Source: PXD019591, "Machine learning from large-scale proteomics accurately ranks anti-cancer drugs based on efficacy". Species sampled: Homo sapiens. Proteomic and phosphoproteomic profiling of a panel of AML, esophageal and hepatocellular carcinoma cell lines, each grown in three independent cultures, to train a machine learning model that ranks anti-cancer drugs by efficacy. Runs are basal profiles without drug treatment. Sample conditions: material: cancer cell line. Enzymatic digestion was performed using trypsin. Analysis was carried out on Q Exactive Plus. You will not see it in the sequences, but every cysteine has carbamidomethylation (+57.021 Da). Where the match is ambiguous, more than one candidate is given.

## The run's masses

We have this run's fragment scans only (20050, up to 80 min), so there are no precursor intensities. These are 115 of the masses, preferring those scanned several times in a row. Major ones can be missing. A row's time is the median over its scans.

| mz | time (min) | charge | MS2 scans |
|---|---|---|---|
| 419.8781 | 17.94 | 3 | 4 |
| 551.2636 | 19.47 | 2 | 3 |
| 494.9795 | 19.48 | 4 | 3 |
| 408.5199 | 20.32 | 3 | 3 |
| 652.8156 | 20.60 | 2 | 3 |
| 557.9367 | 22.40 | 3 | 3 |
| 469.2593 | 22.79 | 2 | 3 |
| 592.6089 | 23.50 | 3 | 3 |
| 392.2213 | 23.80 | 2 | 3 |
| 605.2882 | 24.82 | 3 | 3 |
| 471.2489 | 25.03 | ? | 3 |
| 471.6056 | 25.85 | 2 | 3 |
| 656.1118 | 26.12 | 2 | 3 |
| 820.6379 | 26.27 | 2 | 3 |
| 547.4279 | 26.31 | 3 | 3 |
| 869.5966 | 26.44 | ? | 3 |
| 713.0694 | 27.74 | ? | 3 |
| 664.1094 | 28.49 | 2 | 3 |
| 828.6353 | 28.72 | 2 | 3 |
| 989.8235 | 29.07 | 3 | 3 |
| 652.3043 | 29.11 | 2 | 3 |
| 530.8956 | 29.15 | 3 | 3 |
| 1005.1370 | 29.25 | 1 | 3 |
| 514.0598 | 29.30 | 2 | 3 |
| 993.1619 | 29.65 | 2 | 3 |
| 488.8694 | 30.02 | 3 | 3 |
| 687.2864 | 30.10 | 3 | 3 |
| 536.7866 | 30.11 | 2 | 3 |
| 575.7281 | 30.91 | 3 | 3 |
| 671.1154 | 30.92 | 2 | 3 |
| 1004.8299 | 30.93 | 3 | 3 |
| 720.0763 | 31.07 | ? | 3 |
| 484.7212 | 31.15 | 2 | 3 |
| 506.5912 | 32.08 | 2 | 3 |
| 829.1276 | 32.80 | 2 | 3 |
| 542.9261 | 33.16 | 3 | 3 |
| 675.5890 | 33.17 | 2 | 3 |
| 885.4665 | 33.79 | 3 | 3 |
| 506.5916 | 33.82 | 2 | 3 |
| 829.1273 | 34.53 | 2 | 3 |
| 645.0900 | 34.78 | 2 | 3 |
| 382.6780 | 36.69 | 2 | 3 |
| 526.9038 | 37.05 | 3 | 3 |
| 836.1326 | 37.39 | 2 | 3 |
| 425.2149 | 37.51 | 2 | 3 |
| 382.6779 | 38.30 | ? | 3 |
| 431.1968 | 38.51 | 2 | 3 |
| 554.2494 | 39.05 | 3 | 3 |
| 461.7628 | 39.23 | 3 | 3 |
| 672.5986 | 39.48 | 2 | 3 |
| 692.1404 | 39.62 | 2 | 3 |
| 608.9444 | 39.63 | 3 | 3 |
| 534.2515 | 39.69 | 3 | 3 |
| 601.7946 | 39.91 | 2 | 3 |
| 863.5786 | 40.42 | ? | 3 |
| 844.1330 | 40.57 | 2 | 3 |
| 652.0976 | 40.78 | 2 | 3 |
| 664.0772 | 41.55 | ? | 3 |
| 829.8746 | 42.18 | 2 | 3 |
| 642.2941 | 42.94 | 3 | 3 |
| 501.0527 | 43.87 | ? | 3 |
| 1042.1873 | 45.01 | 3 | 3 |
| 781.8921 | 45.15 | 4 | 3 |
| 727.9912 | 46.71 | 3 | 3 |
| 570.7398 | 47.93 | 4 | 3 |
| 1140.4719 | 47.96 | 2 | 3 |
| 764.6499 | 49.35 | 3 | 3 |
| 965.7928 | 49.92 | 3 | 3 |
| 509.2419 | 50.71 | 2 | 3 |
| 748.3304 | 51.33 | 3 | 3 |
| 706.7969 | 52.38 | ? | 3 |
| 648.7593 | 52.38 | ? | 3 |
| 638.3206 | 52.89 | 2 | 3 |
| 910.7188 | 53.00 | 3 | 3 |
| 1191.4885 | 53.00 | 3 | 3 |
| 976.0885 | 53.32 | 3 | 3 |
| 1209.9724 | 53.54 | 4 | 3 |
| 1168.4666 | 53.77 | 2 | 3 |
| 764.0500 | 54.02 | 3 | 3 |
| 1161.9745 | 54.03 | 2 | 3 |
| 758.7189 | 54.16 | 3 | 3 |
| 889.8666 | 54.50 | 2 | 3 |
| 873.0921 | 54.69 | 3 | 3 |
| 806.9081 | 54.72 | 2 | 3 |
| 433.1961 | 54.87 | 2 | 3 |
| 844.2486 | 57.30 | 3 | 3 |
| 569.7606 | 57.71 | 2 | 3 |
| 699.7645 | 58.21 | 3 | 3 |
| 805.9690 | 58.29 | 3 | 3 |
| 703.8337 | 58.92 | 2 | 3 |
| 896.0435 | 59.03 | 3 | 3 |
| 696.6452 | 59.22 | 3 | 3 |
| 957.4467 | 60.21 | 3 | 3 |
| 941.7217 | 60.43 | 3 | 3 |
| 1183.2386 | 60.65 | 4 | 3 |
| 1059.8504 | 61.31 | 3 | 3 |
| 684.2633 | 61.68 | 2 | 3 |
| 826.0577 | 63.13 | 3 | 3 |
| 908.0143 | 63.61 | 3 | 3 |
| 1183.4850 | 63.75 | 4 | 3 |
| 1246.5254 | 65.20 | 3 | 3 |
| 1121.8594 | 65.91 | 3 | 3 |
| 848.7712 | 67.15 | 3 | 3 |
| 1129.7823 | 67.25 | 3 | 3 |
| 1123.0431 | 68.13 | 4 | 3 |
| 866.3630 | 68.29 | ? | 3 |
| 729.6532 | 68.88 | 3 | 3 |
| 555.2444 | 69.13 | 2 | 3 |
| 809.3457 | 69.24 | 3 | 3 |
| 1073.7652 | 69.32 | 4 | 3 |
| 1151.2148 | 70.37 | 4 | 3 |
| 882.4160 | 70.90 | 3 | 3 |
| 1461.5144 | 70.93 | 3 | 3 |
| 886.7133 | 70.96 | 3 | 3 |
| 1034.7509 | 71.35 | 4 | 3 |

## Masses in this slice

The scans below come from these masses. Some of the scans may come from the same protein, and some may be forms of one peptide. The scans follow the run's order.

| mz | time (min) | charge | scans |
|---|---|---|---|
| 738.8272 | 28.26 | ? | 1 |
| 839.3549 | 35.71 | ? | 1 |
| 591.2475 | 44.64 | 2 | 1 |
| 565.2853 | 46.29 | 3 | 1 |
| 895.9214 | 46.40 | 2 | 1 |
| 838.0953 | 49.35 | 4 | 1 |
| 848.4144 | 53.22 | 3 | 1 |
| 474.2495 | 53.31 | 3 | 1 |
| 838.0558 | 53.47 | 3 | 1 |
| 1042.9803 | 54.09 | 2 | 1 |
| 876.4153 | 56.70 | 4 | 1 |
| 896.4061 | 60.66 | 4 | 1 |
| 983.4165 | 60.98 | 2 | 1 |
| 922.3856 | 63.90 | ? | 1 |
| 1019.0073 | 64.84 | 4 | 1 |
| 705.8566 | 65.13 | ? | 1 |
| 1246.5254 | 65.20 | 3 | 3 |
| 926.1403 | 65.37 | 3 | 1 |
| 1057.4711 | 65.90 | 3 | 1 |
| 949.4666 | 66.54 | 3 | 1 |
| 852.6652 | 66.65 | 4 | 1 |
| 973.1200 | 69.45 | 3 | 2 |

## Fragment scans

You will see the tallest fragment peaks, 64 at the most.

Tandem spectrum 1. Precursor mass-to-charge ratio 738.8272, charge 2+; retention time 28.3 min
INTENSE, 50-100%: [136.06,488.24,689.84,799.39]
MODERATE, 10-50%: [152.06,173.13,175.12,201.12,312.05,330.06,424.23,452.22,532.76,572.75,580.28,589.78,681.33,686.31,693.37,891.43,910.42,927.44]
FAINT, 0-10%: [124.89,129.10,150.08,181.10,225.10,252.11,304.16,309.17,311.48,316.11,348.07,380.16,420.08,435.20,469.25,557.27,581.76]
Identified fragments: y1 +R = 175.12 | y2 +E = 304.16 | y4 +PS = 488.24 | b2 +SI = 201.12 | b4 +NH = 452.22 | b5 +Q = 580.28 | b6 +I = 693.37 | y5-H3PO4 = 557.27 | y6-H3PO4 = 686.31 | y7-H3PO4 = 799.39 | y8-H3PO4 = 927.44 | y9-H3PO4++ = 532.76 | y10-H3PO4++ = 589.78 | b4-NH3 = 435.20 | b8-H3PO4 = 891.43 | a2 = 173.13 | a4 = 424.23 | precursor-H3PO4++ = 689.84 | internal NH = 252.11 | internal NHQ = 380.16
Call: SINHQIES[Phospho]PSER
ID confidence: 99%

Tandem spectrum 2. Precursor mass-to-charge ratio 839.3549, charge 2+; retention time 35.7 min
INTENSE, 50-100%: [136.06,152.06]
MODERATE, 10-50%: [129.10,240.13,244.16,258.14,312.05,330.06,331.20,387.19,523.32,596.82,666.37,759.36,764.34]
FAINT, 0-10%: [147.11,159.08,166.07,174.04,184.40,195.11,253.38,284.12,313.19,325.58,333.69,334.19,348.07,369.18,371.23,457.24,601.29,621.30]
Identified fragments: y1 +K = 147.11 | y3 +PS = 331.20 | b2 +AS = 159.08 | b3 +V = 258.14 | b4 +L = 371.23 | y1-H2O = 129.10 | y3-H2O = 313.19 | y5-H3PO4 = 457.24 | y7-H3PO4 = 601.29 | y9-H3PO4 = 759.36 | b3-H2O = 240.13
Call: ASVLDTSM[Oxidation]SAGSGS[Phospho]PSK
ID confidence: 90%

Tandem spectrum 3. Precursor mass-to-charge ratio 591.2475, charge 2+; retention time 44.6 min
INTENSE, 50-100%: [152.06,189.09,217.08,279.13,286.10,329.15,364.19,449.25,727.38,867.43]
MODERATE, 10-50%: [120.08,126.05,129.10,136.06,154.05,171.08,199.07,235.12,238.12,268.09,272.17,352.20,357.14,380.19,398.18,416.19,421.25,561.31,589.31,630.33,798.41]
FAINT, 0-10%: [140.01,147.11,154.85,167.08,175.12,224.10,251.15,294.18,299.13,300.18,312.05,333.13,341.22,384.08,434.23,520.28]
Identified fragments: y2 +PY = 279.13 | y3 +H = 416.19 | y5 +TL = 630.33 | y6 +P = 727.38 | y6++ = 364.19 | y7 +A = 798.41 | b2 +SE = 217.08 | b3 +S[Phospho] = 384.08 | y3-H2O = 398.18 | y8-H3PO4 = 867.43 | y8-H3PO4++ = 434.23 | b2-H2O = 199.07 | b3-H3PO4 = 286.10 | b4-H3PO4 = 357.14 | a2 = 189.09 | internal HP = 235.12 | internal LH = 251.15 | internal TLH = 352.20 | internal PTLH = 449.25
Call: SES[Phospho]APTLHPY
ID confidence: 95%

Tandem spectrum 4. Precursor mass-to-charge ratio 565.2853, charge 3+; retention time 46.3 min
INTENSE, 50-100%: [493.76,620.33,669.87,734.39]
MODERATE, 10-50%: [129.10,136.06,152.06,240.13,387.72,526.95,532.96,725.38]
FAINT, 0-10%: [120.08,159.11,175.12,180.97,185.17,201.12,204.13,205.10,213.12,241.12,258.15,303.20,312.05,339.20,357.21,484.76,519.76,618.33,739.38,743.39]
Identified fragments: y1 +R = 175.12 | y6++ = 387.72 | y8++ +PD = 493.76 | b2 +KE = 258.15 | b3 +V = 357.21 | y8-H2O++ = 484.76 | y11-H3PO4++ = 620.33 | y12-H3PO4++ = 669.87 | y13-H3PO4++ = 734.39 | b2-H2O = 240.13 | b2-NH3 = 241.12 | b3-H2O = 339.20
Call: KEVLAS[Phospho]PDRLWGSR
ID confidence: 99%

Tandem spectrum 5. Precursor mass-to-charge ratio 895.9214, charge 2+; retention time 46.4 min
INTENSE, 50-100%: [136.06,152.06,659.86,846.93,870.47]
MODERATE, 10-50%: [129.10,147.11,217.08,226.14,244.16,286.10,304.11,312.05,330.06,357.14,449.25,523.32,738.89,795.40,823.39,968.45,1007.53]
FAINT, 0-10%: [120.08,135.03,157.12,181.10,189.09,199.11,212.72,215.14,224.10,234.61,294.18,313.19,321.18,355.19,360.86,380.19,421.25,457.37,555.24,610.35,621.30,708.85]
Identified fragments: y1 +K = 147.11 | y2 +P = 244.16 | y5 +PLS[Phospho] = 621.30 | y8 +PYS = 968.45 | y12++ = 708.85 | b2 +SE = 217.08 | b3 +S = 304.11 | b8 = 823.39 | y1-H2O = 129.10 | y3-H3PO4 = 313.19 | y5-H3PO4 = 523.32 | y6-H3PO4 = 610.35 | y8-H3PO4 = 870.47 | y9-H3PO4 = 1007.53 | y12-H3PO4++ = 659.86 | y14-H3PO4++ = 738.89 | b3-H2O = 286.10 | b4-H2O = 357.14 | b6-H2O = 555.24 | a2 = 189.09 | a8 = 795.40 | precursor-H3PO4++ = 846.93 | internal PT-H2O = 181.10 | internal PT = 199.11 | internal TL = 215.14 | internal PTLH = 449.25
Call: SESAPTLHPYSPLS[Phospho]PK
ID confidence: 99%

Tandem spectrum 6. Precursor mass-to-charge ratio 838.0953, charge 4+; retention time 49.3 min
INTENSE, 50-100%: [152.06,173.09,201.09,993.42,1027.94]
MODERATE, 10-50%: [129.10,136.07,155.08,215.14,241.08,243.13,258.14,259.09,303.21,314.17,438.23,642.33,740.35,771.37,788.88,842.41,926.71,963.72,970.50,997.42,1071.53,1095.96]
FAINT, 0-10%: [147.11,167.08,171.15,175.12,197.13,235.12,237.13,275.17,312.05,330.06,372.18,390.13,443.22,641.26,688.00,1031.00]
Identified fragments: y1 +K = 147.11 | y2 +Q = 275.17 | y3 +Y = 438.23 | y5 +GF = 642.33 | y6 +E = 771.37 | y7 +A = 842.41 | y8 +K = 970.50 | y9 +T = 1071.53 | y23+++ = 926.71 | b2 +AE = 201.09 | b3 +L = 314.17 | b4 +E = 443.22 | y1-H2O = 129.10 | y2-NH3 = 258.14 | y18-H3PO4++ = 1027.94 | a2 = 173.09 | internal EL-CO = 215.14 | internal HP = 235.12 | internal VH = 237.13 | internal EE-H2O = 241.08 | internal EL = 243.13 | internal EE = 259.09 | internal ELE = 372.18 | internal EEM = 390.13
Call: AELEEMEEVHPS[Phospho]DEEEEDATKAEGFYQK
ID confidence: 80%
Runners-up: AELEEMEEVHPSDEEEEDAT[Phospho]KAEGFYQK, 5%

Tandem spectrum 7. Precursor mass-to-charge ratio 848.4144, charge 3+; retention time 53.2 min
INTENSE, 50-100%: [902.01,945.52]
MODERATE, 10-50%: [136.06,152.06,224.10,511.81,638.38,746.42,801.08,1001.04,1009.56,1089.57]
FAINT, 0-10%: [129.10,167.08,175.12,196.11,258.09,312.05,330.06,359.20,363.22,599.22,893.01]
Identified fragments: y1 +R = 175.12 | y3 +PS = 359.20 | y6++ +PIR = 363.22 | y9++ +PSL = 511.81 | y12++ +GPV = 638.38 | y14++ +SE = 746.42 | y17++ +PTI = 902.01 | y18++ +S = 945.52 | y19++ +Q = 1009.56 | y20++ +C = 1089.57 | y17-H2O++ = 893.01 | y19-NH3++ = 1001.04 | internal PC = 258.09
Call: TS[Phospho]PCQSPTISEGPVPSLPIRPSR
ID confidence: 75%
Runners-up: T[Phospho]SPCQSPTISEGPVPSLPIRPSR, 15%

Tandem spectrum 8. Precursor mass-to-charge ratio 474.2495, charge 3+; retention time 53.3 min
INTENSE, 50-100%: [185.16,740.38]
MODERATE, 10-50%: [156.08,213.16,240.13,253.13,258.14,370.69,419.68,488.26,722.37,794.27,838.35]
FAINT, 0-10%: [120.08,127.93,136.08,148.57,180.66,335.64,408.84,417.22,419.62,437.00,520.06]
Identified fragments: y1 +H = 156.08 | y2 +P = 253.13 | y5++ +HLS[Phospho] = 335.64 | y7 +PA = 838.35 | y7++ = 419.68 | b2 +LV = 213.16 | y7-H3PO4 = 740.38 | y7-H3PO4++ = 370.69 | a2 = 185.16 | internal IGS-H2O = 240.13 | internal IGS = 258.14
Call: LVIGSLPAHLS[Phospho]PH
ID confidence: 90%

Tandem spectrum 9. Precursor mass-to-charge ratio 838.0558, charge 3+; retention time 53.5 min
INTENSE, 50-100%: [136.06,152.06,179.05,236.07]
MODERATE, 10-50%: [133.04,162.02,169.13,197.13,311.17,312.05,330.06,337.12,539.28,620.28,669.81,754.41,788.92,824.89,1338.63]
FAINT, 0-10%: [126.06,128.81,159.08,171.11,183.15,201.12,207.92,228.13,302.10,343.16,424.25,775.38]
Identified fragments: y1 +C = 179.05 | y2 +G = 236.07 | y3 +T = 337.12 | b2 +VP = 197.13 | b12++ = 669.81 | b15++ +PVN = 824.89 | a2 = 169.13 | internal TG = 159.08 | internal GL = 171.11 | internal NI = 228.13 | internal DEG = 302.10 | internal PVN = 311.17 | internal NID = 343.16 | internal PVNI = 424.25 | internal PVNID = 539.28 | C(cam) immonium = 133.04
Call: VPPPRS[Phospho]PQAQEAPVNIDEGLTGC
ID confidence: 90%

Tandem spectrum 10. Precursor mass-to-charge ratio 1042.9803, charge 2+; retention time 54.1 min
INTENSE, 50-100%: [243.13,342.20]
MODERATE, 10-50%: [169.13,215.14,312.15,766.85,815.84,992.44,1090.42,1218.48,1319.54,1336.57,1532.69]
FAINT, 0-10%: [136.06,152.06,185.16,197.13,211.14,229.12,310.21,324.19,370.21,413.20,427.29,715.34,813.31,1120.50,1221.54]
Identified fragments: y8 = 813.31 | y11 +GGY = 1090.42 | y13 +GA = 1218.48 | y14 +T = 1319.54 | y17++ +PVD = 815.84 | b2 +IE = 243.13 | b3 +V = 342.20 | y4-H3PO4 = 370.21 | y8-H3PO4 = 715.34 | y11-H3PO4 = 992.44 | y13-H3PO4 = 1120.50 | y14-H3PO4 = 1221.54 | y15-H3PO4 = 1336.57 | y17-H3PO4 = 1532.69 | y17-H3PO4++ = 766.85 | b3-H2O = 324.19 | a2 = 215.14 | internal PV-CO = 169.13 | internal PV = 197.13 | internal LP = 211.14 | internal EV = 229.12 | internal VLP = 310.21 | internal PVD = 312.15 | internal PVDT = 413.20
Call: IEVLPVDTGAGGYSGNSGS[Phospho]PK
ID confidence: 75%
Runners-up: IEVLPVDTGAGGYSGNS[Phospho]GSPK, 10%; another sequence or form, 15%

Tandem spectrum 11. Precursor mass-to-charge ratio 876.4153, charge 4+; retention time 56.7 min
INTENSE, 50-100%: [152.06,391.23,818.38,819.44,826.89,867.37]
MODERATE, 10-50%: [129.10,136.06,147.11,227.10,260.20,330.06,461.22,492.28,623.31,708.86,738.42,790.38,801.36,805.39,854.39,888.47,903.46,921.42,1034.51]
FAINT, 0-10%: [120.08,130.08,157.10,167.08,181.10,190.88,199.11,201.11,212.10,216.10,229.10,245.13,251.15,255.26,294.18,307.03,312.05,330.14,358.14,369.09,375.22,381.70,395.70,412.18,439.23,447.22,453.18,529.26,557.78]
Identified fragments: y1 +K = 147.11 | y2 +F = 294.18 | y3 +P = 391.23 | y4 +T = 492.28 | y7 +PVM = 819.44 | y14++ = 801.36 | b2 +MP = 229.10 | b3 +E = 358.14 | b8 = 921.42 | b8++ = 461.22 | b9 +L = 1034.51 | b11++ +PN = 623.31 | y1-H2O = 129.10 | y1-NH3 = 130.08 | y8-H3PO4 = 888.47 | y13-H3PO4++ = 708.86 | a2 = 201.11 | internal NSQ = 330.14 | internal PEAN = 412.18 | internal PNLN = 439.23 | internal PSSEK = 529.26 | F immonium = 120.08
Call: MPEANQLHLPNLNSQVDSPSSEKS[Phospho]PVMTPFK
ID confidence: 85%
Runners-up: another sequence or form, 15%

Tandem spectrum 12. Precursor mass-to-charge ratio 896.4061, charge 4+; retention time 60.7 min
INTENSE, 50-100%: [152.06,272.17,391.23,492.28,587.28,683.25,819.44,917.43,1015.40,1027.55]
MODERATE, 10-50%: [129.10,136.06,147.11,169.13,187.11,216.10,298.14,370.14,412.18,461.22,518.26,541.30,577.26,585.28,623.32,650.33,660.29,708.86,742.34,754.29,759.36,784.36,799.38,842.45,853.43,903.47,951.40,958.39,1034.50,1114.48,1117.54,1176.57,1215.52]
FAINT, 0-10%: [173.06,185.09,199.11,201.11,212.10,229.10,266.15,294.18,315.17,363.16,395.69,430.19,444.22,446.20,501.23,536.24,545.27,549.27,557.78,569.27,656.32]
Against scan 11, the neutral mass is about 79.96 Da heavier. The peaks in common include that scan's b2, b8++, b9, y1, y2, y3, y4 and y7.
Identified fragments: y1 +K = 147.11 | y2 +F = 294.18 | y3 +P = 391.23 | y4 +T = 492.28 | y5 +M = 623.32 | y7 +PV = 819.44 | b2 +MP = 229.10 | b7 = 784.36 | b8++ +H = 461.22 | b9 +L = 1034.50 | y1-H2O = 129.10 | y13-H3PO4++ = 708.86 | a2 = 201.11 | internal PEA = 298.14 | internal LNS = 315.17 | internal PEAN = 412.18 | internal SQVD = 430.19
Call: MPEANQLHLPNLNSQVDS[Phospho]PSSEKS[Phospho]PVMTPFK
ID confidence: 55%
Runners-up: MPEANQLHLPNLNSQVDS[Phospho]PS[Phospho]SEKSPVMTPFK, 10%; MPEANQLHLPNLNSQVDS[Phospho]PSS[Phospho]EKSPVMTPFK, 10%; MPEANQLHLPNLNS[Phospho]QVDSPSSEKS[Phospho]PVMTPFK, 10%; another sequence or form, 15%

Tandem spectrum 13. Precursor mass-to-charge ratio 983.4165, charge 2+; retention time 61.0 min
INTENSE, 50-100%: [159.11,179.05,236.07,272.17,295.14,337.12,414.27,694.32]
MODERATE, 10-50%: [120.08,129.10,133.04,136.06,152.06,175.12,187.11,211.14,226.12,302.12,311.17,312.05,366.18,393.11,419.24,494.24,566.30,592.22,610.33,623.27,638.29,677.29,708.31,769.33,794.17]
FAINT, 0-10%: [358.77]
Relative to scan 9, the neutral mass is about 546.33 Da lighter. The peaks in common include that scan's y1, y2 and y3.
Identified fragments: y1 +C = 179.05 | y2 +G = 236.07 | y3 +T = 337.12 | b3 +S[Phospho]PQ = 393.11 | b3-H3PO4 = 295.14 | b4-H3PO4 = 366.18 | b5-H3PO4 = 494.24 | b6-H3PO4 = 623.27 | b7-H3PO4 = 694.32 | internal PQ = 226.12 | internal PVN = 311.17 | C(cam) immonium = 133.04
Call: S[Phospho]PQAQEAPVNIDEGLTGC
ID confidence: 90%

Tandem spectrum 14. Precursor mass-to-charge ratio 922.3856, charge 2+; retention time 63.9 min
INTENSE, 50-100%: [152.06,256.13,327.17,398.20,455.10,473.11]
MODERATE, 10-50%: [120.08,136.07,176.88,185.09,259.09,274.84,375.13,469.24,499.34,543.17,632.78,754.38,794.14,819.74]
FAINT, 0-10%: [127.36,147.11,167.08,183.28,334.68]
Identified fragments: y1 +K = 147.11 | b2 +[Acetyl]-AA = 185.09 | b3 +A = 256.13 | b4 +A = 327.17 | b5 +A = 398.20 | b6 +A = 469.24 | b2-H2O = 167.08
Call: [Acetyl]-AAAAAAAAEQQS[Phospho]S[Phospho]NGPVK
ID confidence: 90%

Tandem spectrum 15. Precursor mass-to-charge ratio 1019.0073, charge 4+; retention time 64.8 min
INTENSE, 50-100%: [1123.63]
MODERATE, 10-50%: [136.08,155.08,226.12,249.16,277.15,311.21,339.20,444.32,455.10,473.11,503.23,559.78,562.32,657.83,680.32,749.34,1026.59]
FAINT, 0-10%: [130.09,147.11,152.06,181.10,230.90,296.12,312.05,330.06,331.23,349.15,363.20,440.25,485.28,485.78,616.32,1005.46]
Identified fragments: y1 +K = 147.11 | y3 +AI = 331.23 | y4 +I = 444.32 | y9++ = 485.28 | y10 +G = 1026.59 | y11 +P = 1123.63 | y11++ = 562.32 | b2 +YL = 277.15 | y1-NH3 = 130.09 | a2 = 249.16 | internal PG = 155.08 | internal PGA = 226.12 | internal LPGA = 339.20 | internal FSK = 363.20 | internal PGAIT = 440.25 | Y immonium = 136.08 | y9++ isotope = 485.78
Call: YLPGAITS[Phospho]PDEHILTPDSSFSKSPESLPGPALEDIAIK
ID confidence: 15%
Runners-up: YLPGAITSPDEHILTPDSSFSKS[Phospho]PESLPGPALEDIAIK, 15%; YLPGAITSPDEHILT[Phospho]PDSSFSKSPESLPGPALEDIAIK, 10%; another sequence or form, 60%

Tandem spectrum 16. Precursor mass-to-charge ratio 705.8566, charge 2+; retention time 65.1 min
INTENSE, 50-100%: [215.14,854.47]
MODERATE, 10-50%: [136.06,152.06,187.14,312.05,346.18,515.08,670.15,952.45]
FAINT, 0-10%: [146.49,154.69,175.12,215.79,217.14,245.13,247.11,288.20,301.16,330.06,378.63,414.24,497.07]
Identified fragments: y1 +R = 175.12 | y2 +L = 288.20 | y8 = 952.45 | b2 +TL = 215.14 | b3 +M = 346.18 | y4-H3PO4 = 414.24 | y8-H3PO4 = 854.47 | a2 = 187.14 | internal LM-CO = 217.14 | internal LM = 245.13
Call: TLMLPLTEGS[Phospho]LR
ID confidence: 95%
Runners-up: TLMLPLT[Phospho]EGSLR, 5%

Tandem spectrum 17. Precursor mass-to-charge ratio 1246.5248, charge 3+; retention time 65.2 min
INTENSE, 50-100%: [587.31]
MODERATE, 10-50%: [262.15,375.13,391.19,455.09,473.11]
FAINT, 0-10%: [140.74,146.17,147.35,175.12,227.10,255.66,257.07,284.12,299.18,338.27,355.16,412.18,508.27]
Identified fragments: y1 +R = 175.12 | y2 +S = 262.15 | y3 +E = 391.19 | y5 +PV = 587.31 | b5 = 508.27 | internal PE = 227.10 | internal PAD = 284.12 | internal PEQ = 355.16 | internal PADQ = 412.18
Call: APEPLGPADQS[Phospho]ELGPEQLEAEVGESS[Phospho]DEEPVESR
ID confidence: 25%
Runners-up: APEPLGPADQS[Phospho]ELGPEQLEAEVGES[Phospho]SDEEPVESR, 20%; APEPLGPADQSELGPEQLEAEVGES[Phospho]S[Phospho]DEEPVESR, 15%; another sequence or form, 40%

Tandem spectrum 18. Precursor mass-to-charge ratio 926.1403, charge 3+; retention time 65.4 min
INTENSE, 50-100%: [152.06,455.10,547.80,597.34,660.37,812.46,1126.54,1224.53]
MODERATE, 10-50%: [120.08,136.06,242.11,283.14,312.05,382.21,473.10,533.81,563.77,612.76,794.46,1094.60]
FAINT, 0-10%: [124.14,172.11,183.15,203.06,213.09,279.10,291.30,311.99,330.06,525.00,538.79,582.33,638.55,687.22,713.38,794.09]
Identified fragments: y6 = 660.37 | y11 = 1224.53 | y11++ = 612.76 | b7 = 812.46 | b10 +PGQ = 1094.60 | b10++ = 547.80 | b11++ +V = 597.34 | y11-H3PO4 = 1126.54 | y11-H3PO4++ = 563.77 | b7-H2O = 794.46 | b10-H2O++ = 538.79 | internal PD = 213.09 | internal PGQ = 283.14 | internal VPGQ = 382.21 | F immonium = 120.08
Call: LFTHTIVPGQVLFVPDANS[Phospho]PSSTLR
ID confidence: 60%
Runners-up: another sequence or form, 40%

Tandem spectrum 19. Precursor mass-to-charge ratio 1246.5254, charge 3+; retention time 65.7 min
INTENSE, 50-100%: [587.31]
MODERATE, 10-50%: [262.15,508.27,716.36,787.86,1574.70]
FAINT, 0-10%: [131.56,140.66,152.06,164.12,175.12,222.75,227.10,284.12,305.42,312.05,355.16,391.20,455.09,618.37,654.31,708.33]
Identified fragments: y1 +R = 175.12 | y2 +S = 262.15 | y3 +E = 391.20 | y5 +PV = 587.31 | y6 +E = 716.36 | b5 = 508.27 | internal PE = 227.10 | internal PAD = 284.12 | internal PEQ = 355.16
Call: APEPLGPADQS[Phospho]ELGPEQLEAEVGESS[Phospho]DEEPVESR
ID confidence: 20%
Runners-up: APEPLGPADQSELGPEQLEAEVGES[Phospho]S[Phospho]DEEPVESR, 20%; APEPLGPADQS[Phospho]ELGPEQLEAEVGES[Phospho]SDEEPVESR, 15%; another sequence or form, 45%

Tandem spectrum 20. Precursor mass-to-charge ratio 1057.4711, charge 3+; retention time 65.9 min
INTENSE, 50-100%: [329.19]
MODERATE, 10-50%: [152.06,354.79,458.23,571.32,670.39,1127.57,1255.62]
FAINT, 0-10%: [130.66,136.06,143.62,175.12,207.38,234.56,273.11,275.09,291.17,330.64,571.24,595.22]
Identified fragments: y1 +R = 175.12 | y3 +PG = 329.19 | y4 +E = 458.23 | y5 +L = 571.32 | y6 +V = 670.39 | y10 = 1127.57 | y12 +GA = 1255.62 | b5 = 595.22
Call: RES[Phospho]AAS[Phospho]GLGGLLEEEGAGAGAAQEEVLEPGR
ID confidence: 90%

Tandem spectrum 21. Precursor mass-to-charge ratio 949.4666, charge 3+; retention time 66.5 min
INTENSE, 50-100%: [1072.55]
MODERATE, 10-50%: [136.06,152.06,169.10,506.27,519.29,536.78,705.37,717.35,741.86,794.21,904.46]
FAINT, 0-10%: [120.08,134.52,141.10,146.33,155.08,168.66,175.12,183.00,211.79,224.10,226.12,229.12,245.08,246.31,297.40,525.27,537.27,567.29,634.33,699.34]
Identified fragments: y1 +R = 175.12 | y4 +PSF = 506.27 | y5 +Q = 634.33 | y6 +A = 705.37 | y8 +AQ = 904.46 | y10 +PA = 1072.55 | y10++ = 536.78 | b7 = 717.35 | b3-H2O = 224.10 | b7-H2O = 699.34 | internal PA-CO = 141.10 | internal PG = 155.08 | internal PA = 169.10 | internal QP = 226.12 | internal PQLAD = 525.27 | internal PAAQAQ = 567.29 | F immonium = 120.08
Call: SPGSIFQPQLADVS[Phospho]PGLPAAQAQPSFR
ID confidence: 80%
Runners-up: S[Phospho]PGSIFQPQLADVSPGLPAAQAQPSFR, 5%

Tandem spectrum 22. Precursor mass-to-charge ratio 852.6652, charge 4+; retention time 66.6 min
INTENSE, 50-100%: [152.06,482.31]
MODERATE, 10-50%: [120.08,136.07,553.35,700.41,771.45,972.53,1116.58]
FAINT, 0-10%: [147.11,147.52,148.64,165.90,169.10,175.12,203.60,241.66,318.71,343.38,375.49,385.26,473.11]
Identified fragments: y1 +R = 175.12 | y3 +PL = 385.26 | y4 +P = 482.31 | y4++ = 241.66 | y5 +A = 553.35 | y6 +F = 700.41 | y7 +A = 771.45 | y10 +GGS = 972.53 | y12 +GS = 1116.58 | internal PA = 169.10 | F immonium = 120.08
Call: GPS[Phospho]PRPPATAYDAPASAFGSSLLGSGGSAFAPPLR
ID confidence: 40%
Runners-up: another sequence or form, 60%

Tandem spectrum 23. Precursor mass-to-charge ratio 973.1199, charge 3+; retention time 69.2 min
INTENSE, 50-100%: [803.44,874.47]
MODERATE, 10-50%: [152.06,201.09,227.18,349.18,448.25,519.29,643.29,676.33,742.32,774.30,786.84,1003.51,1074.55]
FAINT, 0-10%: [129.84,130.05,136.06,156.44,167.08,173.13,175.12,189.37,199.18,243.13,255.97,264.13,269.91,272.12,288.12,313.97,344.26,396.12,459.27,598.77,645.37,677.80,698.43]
Identified fragments: y1 +R = 175.12 | y3 +SS = 349.18 | y4 +V = 448.25 | y5 +A = 519.29 | y8 +GNL = 803.44 | y9 +A = 874.47 | y10 +E = 1003.51 | y11 +A = 1074.55 | b3 +LDS[Phospho] = 396.12 | b7 = 774.30 | b7-H3PO4 = 676.33 | internal EA = 201.09 | internal EAA = 272.12 | internal EAS = 288.12
Call: LDS[Phospho]PPPSPITEASEAAEAAEAGNLAVSSR
ID confidence: 75%
Runners-up: LDSPPPS[Phospho]PITEASEAAEAAEAGNLAVSSR, 15%

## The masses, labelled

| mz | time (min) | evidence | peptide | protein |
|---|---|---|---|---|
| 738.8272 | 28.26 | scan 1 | SINHQIES[Phospho]PSER | LIMCH1 |
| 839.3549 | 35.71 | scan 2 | ASVLDTSM[Oxidation]SAGSGS[Phospho]PSK | LIMCH1 |
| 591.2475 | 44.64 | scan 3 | SES[Phospho]APTLHPY | PPP1R13L |
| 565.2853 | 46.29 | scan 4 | KEVLAS[Phospho]PDRLWGSR | TNKS1BP1 |
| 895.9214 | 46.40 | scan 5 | SESAPTLHPYSPLS[Phospho]PK | PPP1R13L |
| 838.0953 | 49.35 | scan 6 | AELEEMEEVHPS[Phospho]DEEEEDATKAEGFYQK (site uncertain) | MAP1A |
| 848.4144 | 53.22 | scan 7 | TS[Phospho]PCQSPTISEGPVPSLPIRPSR (site uncertain) | SYNJ1 |
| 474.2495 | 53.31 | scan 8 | LVIGSLPAHLS[Phospho]PH | ZNRF2 |
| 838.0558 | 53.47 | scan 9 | VPPPRS[Phospho]PQAQEAPVNIDEGLTGC | MAP1A |
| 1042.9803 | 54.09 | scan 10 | IEVLPVDTGAGGYSGNSGS[Phospho]PK (site uncertain) | USP6NL |
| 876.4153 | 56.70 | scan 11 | MPEANQLHLPNLNSQVDSPSSEKS[Phospho]PVMTPFK | a variant or close relative of LIMCH1 |
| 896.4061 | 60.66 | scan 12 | MPEANQLHLPNLNSQVDS[Phospho]PSSEKS[Phospho]PVMTPFK (site uncertain) | a variant or close relative of LIMCH1 |
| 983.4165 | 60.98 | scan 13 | S[Phospho]PQAQEAPVNIDEGLTGC | MAP1A |
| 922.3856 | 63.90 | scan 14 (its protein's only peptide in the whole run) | [Acetyl]-AAAAAAAAEQQS[Phospho]S[Phospho]NGPVK | SGCB (rests on one peptide) |
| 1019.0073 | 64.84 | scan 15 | YLPGAITS[Phospho]PDEHILTPDSSFSKSPESLPGPALEDIAIK (only a guess) | MAP1A, if the peptide is right |
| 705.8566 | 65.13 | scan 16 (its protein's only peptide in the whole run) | TLMLPLTEGS[Phospho]LR (site uncertain) | MIGA2 (rests on one peptide) |
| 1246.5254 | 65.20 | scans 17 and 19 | APEPLGPADQS[Phospho]ELGPEQLEAEVGESS[Phospho]DEEPVESR (only a guess) | CAVIN3, if the peptide is right |
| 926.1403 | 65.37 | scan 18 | LFTHTIVPGQVLFVPDANS[Phospho]PSSTLR (uncertain) | NCOA7, if the peptide is right |
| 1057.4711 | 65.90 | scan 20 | RES[Phospho]AAS[Phospho]GLGGLLEEEGAGAGAAQEEVLEPGR | TNKS1BP1 |
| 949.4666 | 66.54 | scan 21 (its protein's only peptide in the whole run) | SPGSIFQPQLADVS[Phospho]PGLPAAQAQPSFR (site uncertain) | CUL7 (rests on one peptide) |
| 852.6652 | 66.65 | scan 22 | GPS[Phospho]PRPPATAYDAPASAFGSSLLGSGGSAFAPPLR (only a guess) | PPP1R13L, if the peptide is right |
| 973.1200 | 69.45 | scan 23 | LDS[Phospho]PPPSPITEASEAAEAAEAGNLAVSSR (site uncertain) | TNKS1BP1 |

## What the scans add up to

- Scans 1, 2, 11 and 12: 3 peptides of LIM and calponin homology domains-containing protein 1 (LIMCH1, Q9UPQ0) or of its close relatives.
- Scans 3 and 5: 2 peptides of RelA-associated inhibitor (PPP1R13L, Q8WUF5). These scans cover residues 100-115 of its 828 residues. Scan 22 may belong here too.
- Scans 4, 20 and 23: 3 peptides of 182 kDa tankyrase-1-binding protein (TNKS1BP1, Q9C0C2). These scans cover residues 173-186, 492-520 and 1471-1501 of its 1729 residues.
- Scans 6, 9 and 13: 3 peptides of Microtubule-associated protein 1A (MAP1A, P78559). These scans cover residues 656-683 and 1064-1086 of its 2803 residues. Scan 15 may belong here too.